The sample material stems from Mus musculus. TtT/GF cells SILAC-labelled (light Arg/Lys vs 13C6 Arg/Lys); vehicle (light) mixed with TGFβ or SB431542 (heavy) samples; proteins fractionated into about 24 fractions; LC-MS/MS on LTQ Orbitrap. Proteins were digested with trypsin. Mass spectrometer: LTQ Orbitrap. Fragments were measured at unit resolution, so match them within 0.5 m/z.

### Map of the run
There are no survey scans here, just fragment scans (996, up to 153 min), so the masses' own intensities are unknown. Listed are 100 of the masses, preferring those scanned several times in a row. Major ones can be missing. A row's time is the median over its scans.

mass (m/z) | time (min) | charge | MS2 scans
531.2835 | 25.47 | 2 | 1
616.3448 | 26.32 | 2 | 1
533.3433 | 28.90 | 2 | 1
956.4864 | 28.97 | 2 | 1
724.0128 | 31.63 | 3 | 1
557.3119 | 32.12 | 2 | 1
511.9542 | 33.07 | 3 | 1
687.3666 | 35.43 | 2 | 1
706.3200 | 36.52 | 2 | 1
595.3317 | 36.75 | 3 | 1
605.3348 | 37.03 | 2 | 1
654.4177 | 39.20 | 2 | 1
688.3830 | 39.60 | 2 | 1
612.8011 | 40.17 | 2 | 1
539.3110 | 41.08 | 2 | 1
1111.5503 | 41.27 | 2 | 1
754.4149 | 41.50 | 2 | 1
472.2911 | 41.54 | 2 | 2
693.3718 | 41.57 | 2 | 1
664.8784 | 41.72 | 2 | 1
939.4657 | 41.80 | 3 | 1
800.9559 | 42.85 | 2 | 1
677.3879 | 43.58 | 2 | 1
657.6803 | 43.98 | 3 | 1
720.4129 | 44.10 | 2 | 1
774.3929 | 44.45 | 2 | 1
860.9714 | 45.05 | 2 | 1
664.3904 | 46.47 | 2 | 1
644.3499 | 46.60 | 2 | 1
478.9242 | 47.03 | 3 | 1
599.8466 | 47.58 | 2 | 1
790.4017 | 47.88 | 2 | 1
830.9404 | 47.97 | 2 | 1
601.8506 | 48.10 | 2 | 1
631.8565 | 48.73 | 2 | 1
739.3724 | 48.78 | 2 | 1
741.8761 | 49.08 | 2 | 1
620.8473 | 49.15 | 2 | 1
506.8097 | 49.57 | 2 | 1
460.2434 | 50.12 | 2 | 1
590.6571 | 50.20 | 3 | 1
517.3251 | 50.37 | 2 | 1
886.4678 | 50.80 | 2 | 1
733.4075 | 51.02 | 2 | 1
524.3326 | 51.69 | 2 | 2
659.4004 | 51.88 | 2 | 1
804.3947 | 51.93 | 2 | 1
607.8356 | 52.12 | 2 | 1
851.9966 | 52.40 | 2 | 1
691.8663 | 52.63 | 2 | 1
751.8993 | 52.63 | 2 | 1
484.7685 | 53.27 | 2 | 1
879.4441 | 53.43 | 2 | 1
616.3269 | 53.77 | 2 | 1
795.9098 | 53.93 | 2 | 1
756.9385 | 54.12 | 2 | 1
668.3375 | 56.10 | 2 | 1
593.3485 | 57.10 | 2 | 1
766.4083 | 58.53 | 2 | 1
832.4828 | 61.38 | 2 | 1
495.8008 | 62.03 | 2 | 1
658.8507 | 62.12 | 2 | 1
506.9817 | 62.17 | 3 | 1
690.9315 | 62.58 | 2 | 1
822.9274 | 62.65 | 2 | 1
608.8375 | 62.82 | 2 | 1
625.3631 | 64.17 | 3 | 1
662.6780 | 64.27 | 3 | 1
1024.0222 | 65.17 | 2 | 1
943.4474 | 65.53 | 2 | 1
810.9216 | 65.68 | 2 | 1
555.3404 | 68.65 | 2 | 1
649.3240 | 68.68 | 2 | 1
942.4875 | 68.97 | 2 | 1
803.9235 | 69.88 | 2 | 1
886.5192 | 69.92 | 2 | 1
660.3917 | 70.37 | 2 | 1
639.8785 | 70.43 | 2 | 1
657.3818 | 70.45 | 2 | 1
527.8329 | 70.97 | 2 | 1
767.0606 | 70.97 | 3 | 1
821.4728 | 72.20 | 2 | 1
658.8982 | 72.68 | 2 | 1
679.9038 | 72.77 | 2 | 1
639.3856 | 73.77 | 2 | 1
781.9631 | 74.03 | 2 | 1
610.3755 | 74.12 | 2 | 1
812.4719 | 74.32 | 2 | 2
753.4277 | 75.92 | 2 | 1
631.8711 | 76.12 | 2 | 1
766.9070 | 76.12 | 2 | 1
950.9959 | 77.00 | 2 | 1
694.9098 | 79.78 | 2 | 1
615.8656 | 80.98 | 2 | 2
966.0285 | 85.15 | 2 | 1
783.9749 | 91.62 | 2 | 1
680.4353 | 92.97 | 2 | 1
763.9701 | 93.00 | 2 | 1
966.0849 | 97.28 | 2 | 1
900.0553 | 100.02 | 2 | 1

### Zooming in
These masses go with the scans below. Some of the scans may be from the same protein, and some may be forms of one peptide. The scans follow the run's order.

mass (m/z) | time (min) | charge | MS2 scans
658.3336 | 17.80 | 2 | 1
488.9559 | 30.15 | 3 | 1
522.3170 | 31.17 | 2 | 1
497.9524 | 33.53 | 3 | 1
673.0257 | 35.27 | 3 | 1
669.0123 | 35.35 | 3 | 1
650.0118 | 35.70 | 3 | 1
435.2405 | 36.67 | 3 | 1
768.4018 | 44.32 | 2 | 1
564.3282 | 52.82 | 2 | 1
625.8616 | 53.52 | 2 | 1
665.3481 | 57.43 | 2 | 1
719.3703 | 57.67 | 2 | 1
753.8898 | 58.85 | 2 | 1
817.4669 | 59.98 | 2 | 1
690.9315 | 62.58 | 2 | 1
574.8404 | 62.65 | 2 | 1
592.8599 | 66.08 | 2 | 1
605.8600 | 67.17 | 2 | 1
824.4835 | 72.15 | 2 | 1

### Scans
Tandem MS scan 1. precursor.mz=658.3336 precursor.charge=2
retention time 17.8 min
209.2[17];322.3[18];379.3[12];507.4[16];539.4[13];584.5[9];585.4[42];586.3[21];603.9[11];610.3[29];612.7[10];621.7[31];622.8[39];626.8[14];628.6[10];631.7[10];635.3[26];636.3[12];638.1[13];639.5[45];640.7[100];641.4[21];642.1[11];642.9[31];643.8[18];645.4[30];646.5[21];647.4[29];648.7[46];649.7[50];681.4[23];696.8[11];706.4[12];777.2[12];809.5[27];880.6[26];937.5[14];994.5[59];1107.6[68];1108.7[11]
Rank 1: AHLNAQAAC[Carbamidomethyl]TPR[Label:13C(6)]
Assignment confidence: almost certain, 99%
Not ruled out: -
Protein: Nestin (Nes, Q6P5H2)
Annotation: 209.2 [b2], 322.3 [b3], 379.3 [y3], 507.4 [b5], 539.4 [y4], 610.3 [y5], 622.8 [y11^2+], 635.3 [b6], 636.3 [b6 iso1], 649.7 [precursor-H2O^2+], 681.4 [y6], 706.4 [b7], 809.5 [y7], 880.6 [y8], 937.5 [b9], 994.5 [y9], 1107.6 [y10], 1108.7 [y10 iso1]

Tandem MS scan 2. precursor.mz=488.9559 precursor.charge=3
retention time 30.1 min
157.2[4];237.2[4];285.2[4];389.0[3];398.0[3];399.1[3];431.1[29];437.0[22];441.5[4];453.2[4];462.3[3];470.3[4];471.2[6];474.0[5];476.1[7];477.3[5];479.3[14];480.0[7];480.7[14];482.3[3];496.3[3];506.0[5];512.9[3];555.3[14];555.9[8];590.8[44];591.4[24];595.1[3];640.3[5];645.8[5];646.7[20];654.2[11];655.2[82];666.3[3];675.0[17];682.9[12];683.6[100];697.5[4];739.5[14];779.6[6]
Rank 1: VGQAVDVVGQAGK[Label:13C(6)]PK[Label:13C(6)]
Assignment confidence: almost certain, 99%
Not ruled out: -
Protein: 26S proteasome non-ATPase regulatory subunit 2 (Psmd2, Q8VDM4)
Annotation: 157.2 [b2], 285.2 [b3], 431.1 [y13-H2O^3+], 437.0 [y13^3+], 506.0 [y10^2+], 512.9 [b11^2+], 555.3 [y11^2+], 590.8 [y12^2+], 640.3 [y6], 655.2 [y13^2+], 683.6 [y14^2+], 697.5 [y7]

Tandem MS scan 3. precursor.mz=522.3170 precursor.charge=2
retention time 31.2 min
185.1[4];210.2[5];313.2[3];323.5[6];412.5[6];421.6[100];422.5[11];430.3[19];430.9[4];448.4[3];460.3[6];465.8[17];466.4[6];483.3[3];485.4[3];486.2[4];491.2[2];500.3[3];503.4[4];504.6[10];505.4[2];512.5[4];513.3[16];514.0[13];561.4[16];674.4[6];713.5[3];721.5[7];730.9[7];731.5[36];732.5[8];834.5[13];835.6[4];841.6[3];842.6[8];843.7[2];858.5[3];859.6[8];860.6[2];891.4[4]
Rank 1: LAQGLTHLGK[Label:13C(6)]
Assignment confidence: almost certain, 99%
Not ruled out: -
Protein: 26S proteasome non-ATPase regulatory subunit 2 (Psmd2, Q8VDM4)
Annotation: 185.1 [b2], 210.2 [y2], 313.2 [b3], 421.6 [y8-H2O^2+], 430.3 [y8^2+], 460.3 [y4], 465.8 [y9^2+], 483.3 [b5], 513.3 [precursor-H2O^2+], 561.4 [y5], 674.4 [y6], 713.5 [y7-H2O], 721.5 [b7], 731.5 [y7], 732.5 [y7 iso1], 834.5 [b8], 835.6 [b8 iso1], 841.6 [y8-H2O], 842.6 [y8-NH3], 843.7 [y8-NH3 iso1], 859.6 [y8], 860.6 [y8 iso1], 891.4 [b9]

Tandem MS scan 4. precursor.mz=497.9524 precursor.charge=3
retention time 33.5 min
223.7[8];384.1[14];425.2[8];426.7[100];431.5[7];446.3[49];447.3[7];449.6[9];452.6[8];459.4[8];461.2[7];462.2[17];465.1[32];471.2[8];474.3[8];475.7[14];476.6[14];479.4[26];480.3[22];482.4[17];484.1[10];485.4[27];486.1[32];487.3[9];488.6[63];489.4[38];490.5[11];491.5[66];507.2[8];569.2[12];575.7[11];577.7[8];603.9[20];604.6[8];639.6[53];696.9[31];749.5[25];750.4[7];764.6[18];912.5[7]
Rank 1: VDAGHAFLTK[Label:13C(6)]PPAR[Label:13C(6)]
Assignment confidence: almost certain, 99%
Not ruled out: -
Protein: Nuclear receptor corepressor 2 (Ncor2, Q9WU42)
Annotation: 223.7 [y4^2+], 384.1 [y10^3+], 426.7 [y12^3+], 446.3 [y4], 447.3 [y4 iso1], 462.2 [b5-H2O], 465.1 [y13^3+], 471.2 [y8^2+], 507.2 [y9^2+], 575.7 [y10^2+], 603.9 [y11^2+], 639.6 [y12^2+], 696.9 [y13^2+], 912.5 [b9]

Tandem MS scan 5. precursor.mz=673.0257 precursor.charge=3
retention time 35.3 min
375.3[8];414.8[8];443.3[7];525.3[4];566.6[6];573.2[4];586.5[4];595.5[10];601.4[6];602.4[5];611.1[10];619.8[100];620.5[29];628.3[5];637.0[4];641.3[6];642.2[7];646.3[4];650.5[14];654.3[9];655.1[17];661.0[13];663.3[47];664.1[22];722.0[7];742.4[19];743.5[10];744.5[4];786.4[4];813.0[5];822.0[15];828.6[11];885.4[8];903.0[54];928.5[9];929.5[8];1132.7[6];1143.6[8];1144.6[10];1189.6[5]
Rank 1: IVAER[Label:13C(6)]PGTNSTGPGPMAPPR[Label:13C(6)]
Assignment confidence: highly likely, 85%
Not ruled out: -
Protein: Transcription intermediary factor 1-beta (Trim28, Q62318)
Annotation: 375.3 [y3], 414.8 [y8^2+], 443.3 [y9^2+], 595.5 [b12^2+], 654.3 [b6-H2O], 663.3 [b14-H2O^2+], 722.0 [y15^2+], 786.4 [b16^2+], 813.0 [b17-H2O^2+], 822.0 [b17^2+], 828.6 [y8], 885.4 [y9], 903.0 [y18^2+], 1132.7 [b11], 1189.6 [b12]

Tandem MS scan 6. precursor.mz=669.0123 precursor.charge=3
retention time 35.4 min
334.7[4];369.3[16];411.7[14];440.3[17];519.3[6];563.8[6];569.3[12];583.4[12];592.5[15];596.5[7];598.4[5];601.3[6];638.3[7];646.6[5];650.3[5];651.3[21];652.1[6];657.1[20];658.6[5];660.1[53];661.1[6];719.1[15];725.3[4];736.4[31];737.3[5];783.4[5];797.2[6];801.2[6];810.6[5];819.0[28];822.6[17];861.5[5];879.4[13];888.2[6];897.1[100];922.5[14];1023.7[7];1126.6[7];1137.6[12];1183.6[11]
Rank 1: IVAERPGTNSTGPGPMAPPR
Assignment confidence: almost certain, 99%
Not ruled out: -
Protein: Transcription intermediary factor 1-beta (Trim28, Q62318)
Annotation: 334.7 [y6^2+], 369.3 [y3], 411.7 [y8^2+], 440.3 [y4], 563.8 [b11^2+], 569.3 [b5], 583.4 [b12-H2O^2+], 592.5 [b12^2+], 650.3 [y6-H2O], 651.3 [y6-NH3], 719.1 [y15^2+], 725.3 [y7], 783.4 [b16^2+], 819.0 [b17^2+], 822.6 [y8], 879.4 [y9], 897.1 [y18^2+], 1126.6 [b11], 1183.6 [b12]

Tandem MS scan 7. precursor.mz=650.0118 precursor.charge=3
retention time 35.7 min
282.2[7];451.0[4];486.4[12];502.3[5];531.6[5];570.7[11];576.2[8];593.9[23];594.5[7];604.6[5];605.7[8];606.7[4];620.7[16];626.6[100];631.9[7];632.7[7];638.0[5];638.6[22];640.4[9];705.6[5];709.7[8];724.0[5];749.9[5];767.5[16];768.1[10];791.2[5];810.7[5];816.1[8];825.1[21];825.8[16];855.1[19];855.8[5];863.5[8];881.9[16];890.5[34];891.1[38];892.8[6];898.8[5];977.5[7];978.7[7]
Rank 1: APMDSHGLR[Label:13C(6)]PVLHYQSK[Label:13C(6)]
Assignment confidence: almost certain, 99%
Not ruled out: -
Protein: Integrin alpha-5 (Itga5, P11688)
Annotation: 282.2 [b3-H2O], 486.4 [b9^2+], 502.3 [b5], 570.7 [y9^2+ or b15^3+], 626.6 [y16^3+ or y10^2+], 631.9 [b12-H2O^2+], 709.7 [b13^2+], 724.0 [y12^2+], 767.5 [y13^2+], 816.1 [y14-H2O^2+], 825.1 [y14^2+], 855.1 [b15^2+], 863.5 [y7-NH3], 890.5 [y15^2+], 898.8 [b16^2+], 977.5 [y8]

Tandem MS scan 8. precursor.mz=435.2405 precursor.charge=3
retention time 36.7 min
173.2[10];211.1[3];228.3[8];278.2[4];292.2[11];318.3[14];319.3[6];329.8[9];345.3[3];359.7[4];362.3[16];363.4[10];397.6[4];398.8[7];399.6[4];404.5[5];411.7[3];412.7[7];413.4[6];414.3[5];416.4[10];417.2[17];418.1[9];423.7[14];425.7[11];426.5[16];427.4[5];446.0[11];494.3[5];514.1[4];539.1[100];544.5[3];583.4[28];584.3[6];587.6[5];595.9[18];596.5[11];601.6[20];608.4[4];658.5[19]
Rank 1: LNWGHIPAHPR[Label:13C(6)]
Assignment confidence: almost certain, 99%
Not ruled out: -
Protein: Basement membrane-specific heparan sulfate proteoglycan core protein (Hspg2, Q05793)
Annotation: 211.1 [b2-NH3], 228.3 [b2], 278.2 [y2], 292.2 [y5^2+], 417.2 [y7^2+], 446.0 [y8^2+], 514.1 [b9^2+], 539.1 [y9^2+], 583.4 [y5], 584.3 [y5 iso1], 595.9 [y10^2+], 608.4 [b5]

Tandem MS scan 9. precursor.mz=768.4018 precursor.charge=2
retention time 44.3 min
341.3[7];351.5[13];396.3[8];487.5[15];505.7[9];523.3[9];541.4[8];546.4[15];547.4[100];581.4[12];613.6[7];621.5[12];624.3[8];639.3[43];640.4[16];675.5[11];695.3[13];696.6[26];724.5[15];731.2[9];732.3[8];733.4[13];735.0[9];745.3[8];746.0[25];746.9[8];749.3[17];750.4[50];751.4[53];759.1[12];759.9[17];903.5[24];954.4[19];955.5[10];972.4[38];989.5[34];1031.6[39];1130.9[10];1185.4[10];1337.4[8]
Rank 1: GGGSFVQNNQPVGLR[Label:13C(6)]
Assignment confidence: almost certain, 99%
Not ruled out: -
Protein: Kinesin-1 heavy chain (Kif5b, Q61768)
Annotation: 351.5 [y3], 487.5 [b6-H2O], 547.4 [y5], 639.3 [y11^2+], 675.5 [y6], 903.5 [y8], 972.4 [b10-NH3], 989.5 [b10], 1031.6 [y9], 1130.9 [y10], 1185.4 [b12]

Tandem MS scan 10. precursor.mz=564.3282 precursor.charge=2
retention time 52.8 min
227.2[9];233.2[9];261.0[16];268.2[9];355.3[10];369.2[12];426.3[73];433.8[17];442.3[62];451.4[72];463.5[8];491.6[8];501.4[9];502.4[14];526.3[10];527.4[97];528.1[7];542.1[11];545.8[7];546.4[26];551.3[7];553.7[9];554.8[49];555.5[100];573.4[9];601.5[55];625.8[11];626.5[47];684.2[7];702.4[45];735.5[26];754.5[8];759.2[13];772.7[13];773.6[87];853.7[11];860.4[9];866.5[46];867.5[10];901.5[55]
Rank 1: LLQFVTGTSR[Label:13C(6)]
Assignment confidence: almost certain, 99%
Not ruled out: -
Protein: E3 ubiquitin-protein ligase NEDD4 (Nedd4, P46935) (or a close relative)
Annotation: 227.2 [b2], 268.2 [y2], 355.3 [b3], 369.2 [y3], 426.3 [y4], 451.4 [y8^2+], 502.4 [b4], 527.4 [y5], 555.5 [precursor-H2O^2+], 601.5 [b5], 626.5 [y6], 684.2 [b6-H2O], 702.4 [b6], 773.6 [y7], 860.4 [b8], 901.5 [y8]

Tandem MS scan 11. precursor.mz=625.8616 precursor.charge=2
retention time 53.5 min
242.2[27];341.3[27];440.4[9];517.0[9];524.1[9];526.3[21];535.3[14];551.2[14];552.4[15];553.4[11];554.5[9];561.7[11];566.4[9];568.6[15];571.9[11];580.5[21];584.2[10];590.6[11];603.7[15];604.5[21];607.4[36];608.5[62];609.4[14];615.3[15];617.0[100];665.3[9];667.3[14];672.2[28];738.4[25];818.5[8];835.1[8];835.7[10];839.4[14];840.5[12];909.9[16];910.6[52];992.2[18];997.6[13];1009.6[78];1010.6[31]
Rank 1: LQVATAVQWTK[Label:13C(6)]
Assignment confidence: almost certain, 99%
Not ruled out: -
Protein: Integrin alpha-5 (Itga5, P11688)
Annotation: 242.2 [b2], 341.3 [b3], 440.4 [y3], 551.2 [y4-NH3], 566.4 [b6-H2O], 584.2 [b6], 617.0 [precursor-H2O^2+], 665.3 [b7-H2O], 667.3 [y5], 738.4 [y6], 839.4 [y7], 910.6 [y8], 997.6 [b9], 1009.6 [y9], 1010.6 [y9 iso1]

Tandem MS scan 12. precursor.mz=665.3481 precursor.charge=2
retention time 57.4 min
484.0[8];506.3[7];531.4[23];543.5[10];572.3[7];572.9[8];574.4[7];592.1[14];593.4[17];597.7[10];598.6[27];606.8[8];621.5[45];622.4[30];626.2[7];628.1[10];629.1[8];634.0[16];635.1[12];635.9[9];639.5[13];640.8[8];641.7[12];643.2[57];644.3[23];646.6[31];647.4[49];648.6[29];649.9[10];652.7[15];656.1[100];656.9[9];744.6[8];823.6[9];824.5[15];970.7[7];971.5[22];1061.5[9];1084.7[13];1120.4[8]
Rank 1: NMLFSGTNIAAGK[Label:13C(6)]
Assignment confidence: almost certain, 99%
Not ruled out: -
Protein: Sarcoplasmic/endoplasmic reticulum calcium ATPase 1 (Atp2a1, Q8R429) (or a close relative)
Annotation: 506.3 [b4], 593.4 [b5], 656.1 [precursor-H2O^2+], 824.5 [y9], 971.5 [y10], 1084.7 [y11], 1120.4 [b11]

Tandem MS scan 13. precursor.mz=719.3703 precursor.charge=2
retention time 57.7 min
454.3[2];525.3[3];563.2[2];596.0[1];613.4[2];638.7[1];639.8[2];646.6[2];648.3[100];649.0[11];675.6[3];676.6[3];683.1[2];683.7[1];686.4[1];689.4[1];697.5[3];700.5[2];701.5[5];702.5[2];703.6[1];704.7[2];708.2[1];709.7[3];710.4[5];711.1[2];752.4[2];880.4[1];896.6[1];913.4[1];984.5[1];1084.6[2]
Rank 1: AAPGGGFQNIAC[Carbamidomethyl]LR[Label:13C(6)]
Assignment confidence: almost certain, 99%
Not ruled out: -
Protein: tRNA (guanine-N(7)-)-methyltransferase (Mettl1, Q9Z120)
Annotation: 454.3 [y3], 525.3 [y4], 648.3 [y12^2+], 710.4 [precursor-H2O^2+]

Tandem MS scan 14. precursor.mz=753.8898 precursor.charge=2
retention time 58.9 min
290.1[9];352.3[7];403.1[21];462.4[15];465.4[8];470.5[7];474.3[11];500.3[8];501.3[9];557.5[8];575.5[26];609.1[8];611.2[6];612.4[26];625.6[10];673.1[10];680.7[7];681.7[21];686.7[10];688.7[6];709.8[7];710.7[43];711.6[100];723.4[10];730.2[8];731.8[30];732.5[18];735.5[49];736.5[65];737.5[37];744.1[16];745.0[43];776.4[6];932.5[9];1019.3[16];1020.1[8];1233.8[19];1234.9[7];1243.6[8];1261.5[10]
Rank 1: LC[Carbamidomethyl]TLC[Carbamidomethyl]QGVLTSVR
Assignment confidence: highly likely, 90%
Not ruled out: -
Protein: Rho guanine nucleotide exchange factor 40 (Arhgef40, Q3UPH7)
Annotation: 462.4 [y4], 470.5 [b4-H2O], 557.5 [y5-H2O], 575.5 [y5], 688.7 [y12-H2O^2+], 731.8 [y7], 745.0 [precursor-H2O^2+], 776.4 [b6], 932.5 [b8], 1233.8 [y11 or b11]

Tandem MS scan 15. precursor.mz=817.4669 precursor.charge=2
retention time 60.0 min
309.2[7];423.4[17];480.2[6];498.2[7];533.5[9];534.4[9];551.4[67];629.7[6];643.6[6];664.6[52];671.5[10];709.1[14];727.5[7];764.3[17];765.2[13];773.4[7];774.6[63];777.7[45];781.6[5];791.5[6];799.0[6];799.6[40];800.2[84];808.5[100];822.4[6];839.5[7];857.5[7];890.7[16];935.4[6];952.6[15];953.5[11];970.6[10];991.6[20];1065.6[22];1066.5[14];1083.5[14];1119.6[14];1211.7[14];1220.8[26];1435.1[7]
Rank 1: QATLTQTLLIQNGAR[Label:13C(6)]
Assignment confidence: almost certain, 99%
Not ruled out: -
Protein: Integrin alpha-5 (Itga5, P11688)
Annotation: 309.2 [y3], 423.4 [y4], 498.2 [b5-NH3], 533.5 [y5-H2O], 534.4 [y5-NH3], 551.4 [y5], 643.6 [b6], 664.6 [y6], 709.1 [y13-H2O^2+], 727.5 [b7-NH3], 777.7 [y7], 808.5 [precursor-H2O^2+], 839.5 [b8-H2O], 857.5 [b8], 890.7 [y8], 952.6 [b9-H2O], 953.5 [b9-H2O iso1], 970.6 [b9], 991.6 [y9], 1065.6 [b10-H2O], 1066.5 [b10-H2O iso1], 1083.5 [b10], 1119.6 [y10], 1211.7 [b11], 1220.8 [y11], 1435.1 [y13]

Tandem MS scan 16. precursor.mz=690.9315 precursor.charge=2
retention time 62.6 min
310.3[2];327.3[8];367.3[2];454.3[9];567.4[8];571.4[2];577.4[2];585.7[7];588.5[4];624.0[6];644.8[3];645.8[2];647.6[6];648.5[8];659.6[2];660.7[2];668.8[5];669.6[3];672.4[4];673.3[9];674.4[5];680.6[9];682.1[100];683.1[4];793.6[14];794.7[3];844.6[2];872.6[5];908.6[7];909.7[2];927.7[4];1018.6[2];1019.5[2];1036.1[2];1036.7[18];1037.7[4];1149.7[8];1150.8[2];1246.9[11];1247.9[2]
Rank 1: K[Label:13C(6)]PIQDLLLSSVR[Label:13C(6)]
Assignment confidence: almost certain, 99%
Not ruled out: -
Protein: Phosducin-like protein 3 (Pdcl3, Q8BVF2)
Annotation: 327.3 [b3-H2O], 367.3 [y3], 454.3 [y4], 567.4 [y5], 571.4 [b5-NH3], 588.5 [b5], 624.0 [y11^2+], 680.6 [y6], 682.1 [precursor-H2O^2+], 793.6 [y7], 794.7 [y7 iso1], 908.6 [y8], 927.7 [b8], 1036.7 [y9], 1037.7 [y9 iso1], 1149.7 [y10], 1150.8 [y10 iso1], 1246.9 [y11], 1247.9 [y11 iso1]

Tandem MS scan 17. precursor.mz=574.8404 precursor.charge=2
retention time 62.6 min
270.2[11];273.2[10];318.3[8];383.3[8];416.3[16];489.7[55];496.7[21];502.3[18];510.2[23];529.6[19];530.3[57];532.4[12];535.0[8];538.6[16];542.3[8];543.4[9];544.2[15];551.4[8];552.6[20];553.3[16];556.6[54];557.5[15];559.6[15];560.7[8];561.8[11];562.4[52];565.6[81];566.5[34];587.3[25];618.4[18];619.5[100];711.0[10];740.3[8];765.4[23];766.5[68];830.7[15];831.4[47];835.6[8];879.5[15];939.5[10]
Rank 1: GVLLFGPPGTGK[Label:13C(6)]
Assignment confidence: almost certain, 99%
Not ruled out: -
Protein: 26S proteasome regulatory subunit 7 (Psmc2, P46471)
Annotation: 270.2 [b3], 383.3 [b4], 496.7 [y10^2+], 502.3 [a5], 530.3 [b5], 544.2 [y6-H2O], 562.4 [y6], 565.6 [precursor-H2O^2+], 587.3 [b6], 619.5 [y7], 766.5 [y8], 879.5 [y9], 939.5 [b10]

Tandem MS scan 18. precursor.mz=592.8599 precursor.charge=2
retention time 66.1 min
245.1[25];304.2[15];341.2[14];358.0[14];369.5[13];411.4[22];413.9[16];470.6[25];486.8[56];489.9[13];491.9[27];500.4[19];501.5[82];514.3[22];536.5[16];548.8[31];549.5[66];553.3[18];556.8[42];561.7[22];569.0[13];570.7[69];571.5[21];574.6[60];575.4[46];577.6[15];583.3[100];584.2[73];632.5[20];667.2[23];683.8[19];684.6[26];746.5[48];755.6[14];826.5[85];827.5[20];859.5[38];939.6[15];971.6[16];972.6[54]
Rank 1: LVLLNMPGPPK[Label:13C(6)]
Assignment confidence: almost certain, 99%
Not ruled out: -
Protein: Solute carrier family 12 member 7 (Slc12a7, Q9WVL3) (or a close relative)
Annotation: 411.4 [a4], 486.8 [y9^2+], 501.5 [y5], 536.5 [b5-NH3 or y10^2+], 632.5 [y6], 684.6 [b6], 746.5 [y7], 859.5 [y8], 972.6 [y9]

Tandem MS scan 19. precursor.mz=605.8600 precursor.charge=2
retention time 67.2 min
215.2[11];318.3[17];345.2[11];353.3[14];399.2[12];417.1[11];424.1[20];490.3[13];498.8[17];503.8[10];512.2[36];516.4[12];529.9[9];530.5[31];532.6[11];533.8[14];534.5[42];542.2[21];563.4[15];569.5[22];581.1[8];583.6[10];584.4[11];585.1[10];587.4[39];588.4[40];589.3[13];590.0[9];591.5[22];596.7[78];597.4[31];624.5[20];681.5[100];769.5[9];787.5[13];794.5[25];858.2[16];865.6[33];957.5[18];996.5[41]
Rank 1: TLMALGSLAVTK[Label:13C(6)]
Assignment confidence: almost certain, 99%
Not ruled out: -
Protein: Transgelin (Tagln, P37804)
Annotation: 215.2 [b2], 318.3 [a3], 353.3 [y3], 399.2 [b4-H2O], 417.1 [b4], 424.1 [y4], 498.8 [y10^2+], 512.2 [b5-H2O], 530.5 [b5], 569.5 [b6-H2O], 587.4 [b6], 596.7 [precursor-H2O^2+], 624.5 [y6], 681.5 [y7], 769.5 [b8-H2O], 787.5 [b8], 794.5 [y8], 865.6 [y9], 957.5 [b10], 996.5 [y10]

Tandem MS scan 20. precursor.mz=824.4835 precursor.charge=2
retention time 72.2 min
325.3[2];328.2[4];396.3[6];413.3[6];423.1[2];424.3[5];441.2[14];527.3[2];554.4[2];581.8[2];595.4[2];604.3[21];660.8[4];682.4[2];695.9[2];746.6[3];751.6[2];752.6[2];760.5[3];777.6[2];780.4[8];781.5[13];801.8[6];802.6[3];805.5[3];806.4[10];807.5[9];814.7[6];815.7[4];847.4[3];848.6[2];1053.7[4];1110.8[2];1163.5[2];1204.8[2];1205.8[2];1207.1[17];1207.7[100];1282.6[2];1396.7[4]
Rank 1: AGQAIPGPPLGPILGQR[Label:13C(6)]
Assignment confidence: highly likely, 90%
Not ruled out: -
Protein: Large ribosomal subunit protein uL11m (Mrpl11, Q9CQF0)
Annotation: 328.2 [b4], 413.3 [a5], 424.3 [b5-NH3], 441.2 [b5], 595.4 [b7], 604.3 [y12^2+], 746.6 [y7], 760.5 [y15^2+], 1053.7 [y10], 1110.8 [y11], 1207.7 [y12]

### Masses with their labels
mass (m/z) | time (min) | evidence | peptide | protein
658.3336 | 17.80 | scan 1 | AHLNAQAAC[Carbamidomethyl]TPR[Label:13C(6)] | Nes
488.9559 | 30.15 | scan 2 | VGQAVDVVGQAGK[Label:13C(6)]PK[Label:13C(6)] | Psmd2
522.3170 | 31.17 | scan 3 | LAQGLTHLGK[Label:13C(6)] | Psmd2
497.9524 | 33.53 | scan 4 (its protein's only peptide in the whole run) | VDAGHAFLTK[Label:13C(6)]PPAR[Label:13C(6)] | Ncor2 (rests on one peptide)
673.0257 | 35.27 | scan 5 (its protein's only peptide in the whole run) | IVAER[Label:13C(6)]PGTNSTGPGPMAPPR[Label:13C(6)] | Trim28 (rests on one peptide)
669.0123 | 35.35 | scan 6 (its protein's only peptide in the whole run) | IVAERPGTNSTGPGPMAPPR | Trim28 (rests on one peptide)
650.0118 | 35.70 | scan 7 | APMDSHGLR[Label:13C(6)]PVLHYQSK[Label:13C(6)] | Itga5
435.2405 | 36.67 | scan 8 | LNWGHIPAHPR[Label:13C(6)] | Hspg2
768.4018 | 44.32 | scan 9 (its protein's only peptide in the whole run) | GGGSFVQNNQPVGLR[Label:13C(6)] | Kif5b (rests on one peptide)
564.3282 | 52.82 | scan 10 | LLQFVTGTSR[Label:13C(6)] | Nedd4 (or a close relative)
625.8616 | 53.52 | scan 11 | LQVATAVQWTK[Label:13C(6)] | Itga5
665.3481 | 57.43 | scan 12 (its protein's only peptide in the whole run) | NMLFSGTNIAAGK[Label:13C(6)] | Atp2a1 (or a close relative) (rests on one peptide)
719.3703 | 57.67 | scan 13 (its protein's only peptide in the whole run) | AAPGGGFQNIAC[Carbamidomethyl]LR[Label:13C(6)] | Mettl1 (rests on one peptide)
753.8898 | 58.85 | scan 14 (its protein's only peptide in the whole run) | LC[Carbamidomethyl]TLC[Carbamidomethyl]QGVLTSVR | Arhgef40 (rests on one peptide)
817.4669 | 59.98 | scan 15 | QATLTQTLLIQNGAR[Label:13C(6)] | Itga5
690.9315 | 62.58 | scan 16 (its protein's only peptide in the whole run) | K[Label:13C(6)]PIQDLLLSSVR[Label:13C(6)] | Pdcl3 (rests on one peptide)
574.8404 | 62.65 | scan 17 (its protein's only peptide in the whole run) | GVLLFGPPGTGK[Label:13C(6)] | Psmc2 (rests on one peptide)
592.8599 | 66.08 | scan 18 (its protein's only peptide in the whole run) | LVLLNMPGPPK[Label:13C(6)] | Slc12a7 (or a close relative) (rests on one peptide)
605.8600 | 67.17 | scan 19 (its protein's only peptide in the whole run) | TLMALGSLAVTK[Label:13C(6)] | Tagln (rests on one peptide)
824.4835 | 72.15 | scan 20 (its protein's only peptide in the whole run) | AGQAIPGPPLGPILGQR[Label:13C(6)] | Mrpl11 (rests on one peptide)

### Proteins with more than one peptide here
- Scans 2 and 3: 2 peptides of 26S proteasome non-ATPase regulatory subunit 2 (Psmd2, Q8VDM4). These scans cover residues 764-773 and 846-860 of its 908 residues.
- Scans 7, 11 and 15: 3 peptides of Integrin alpha-5 (Itga5, P11688). These scans cover residues 570-584, 619-635 and 984-994 of its 1053 residues.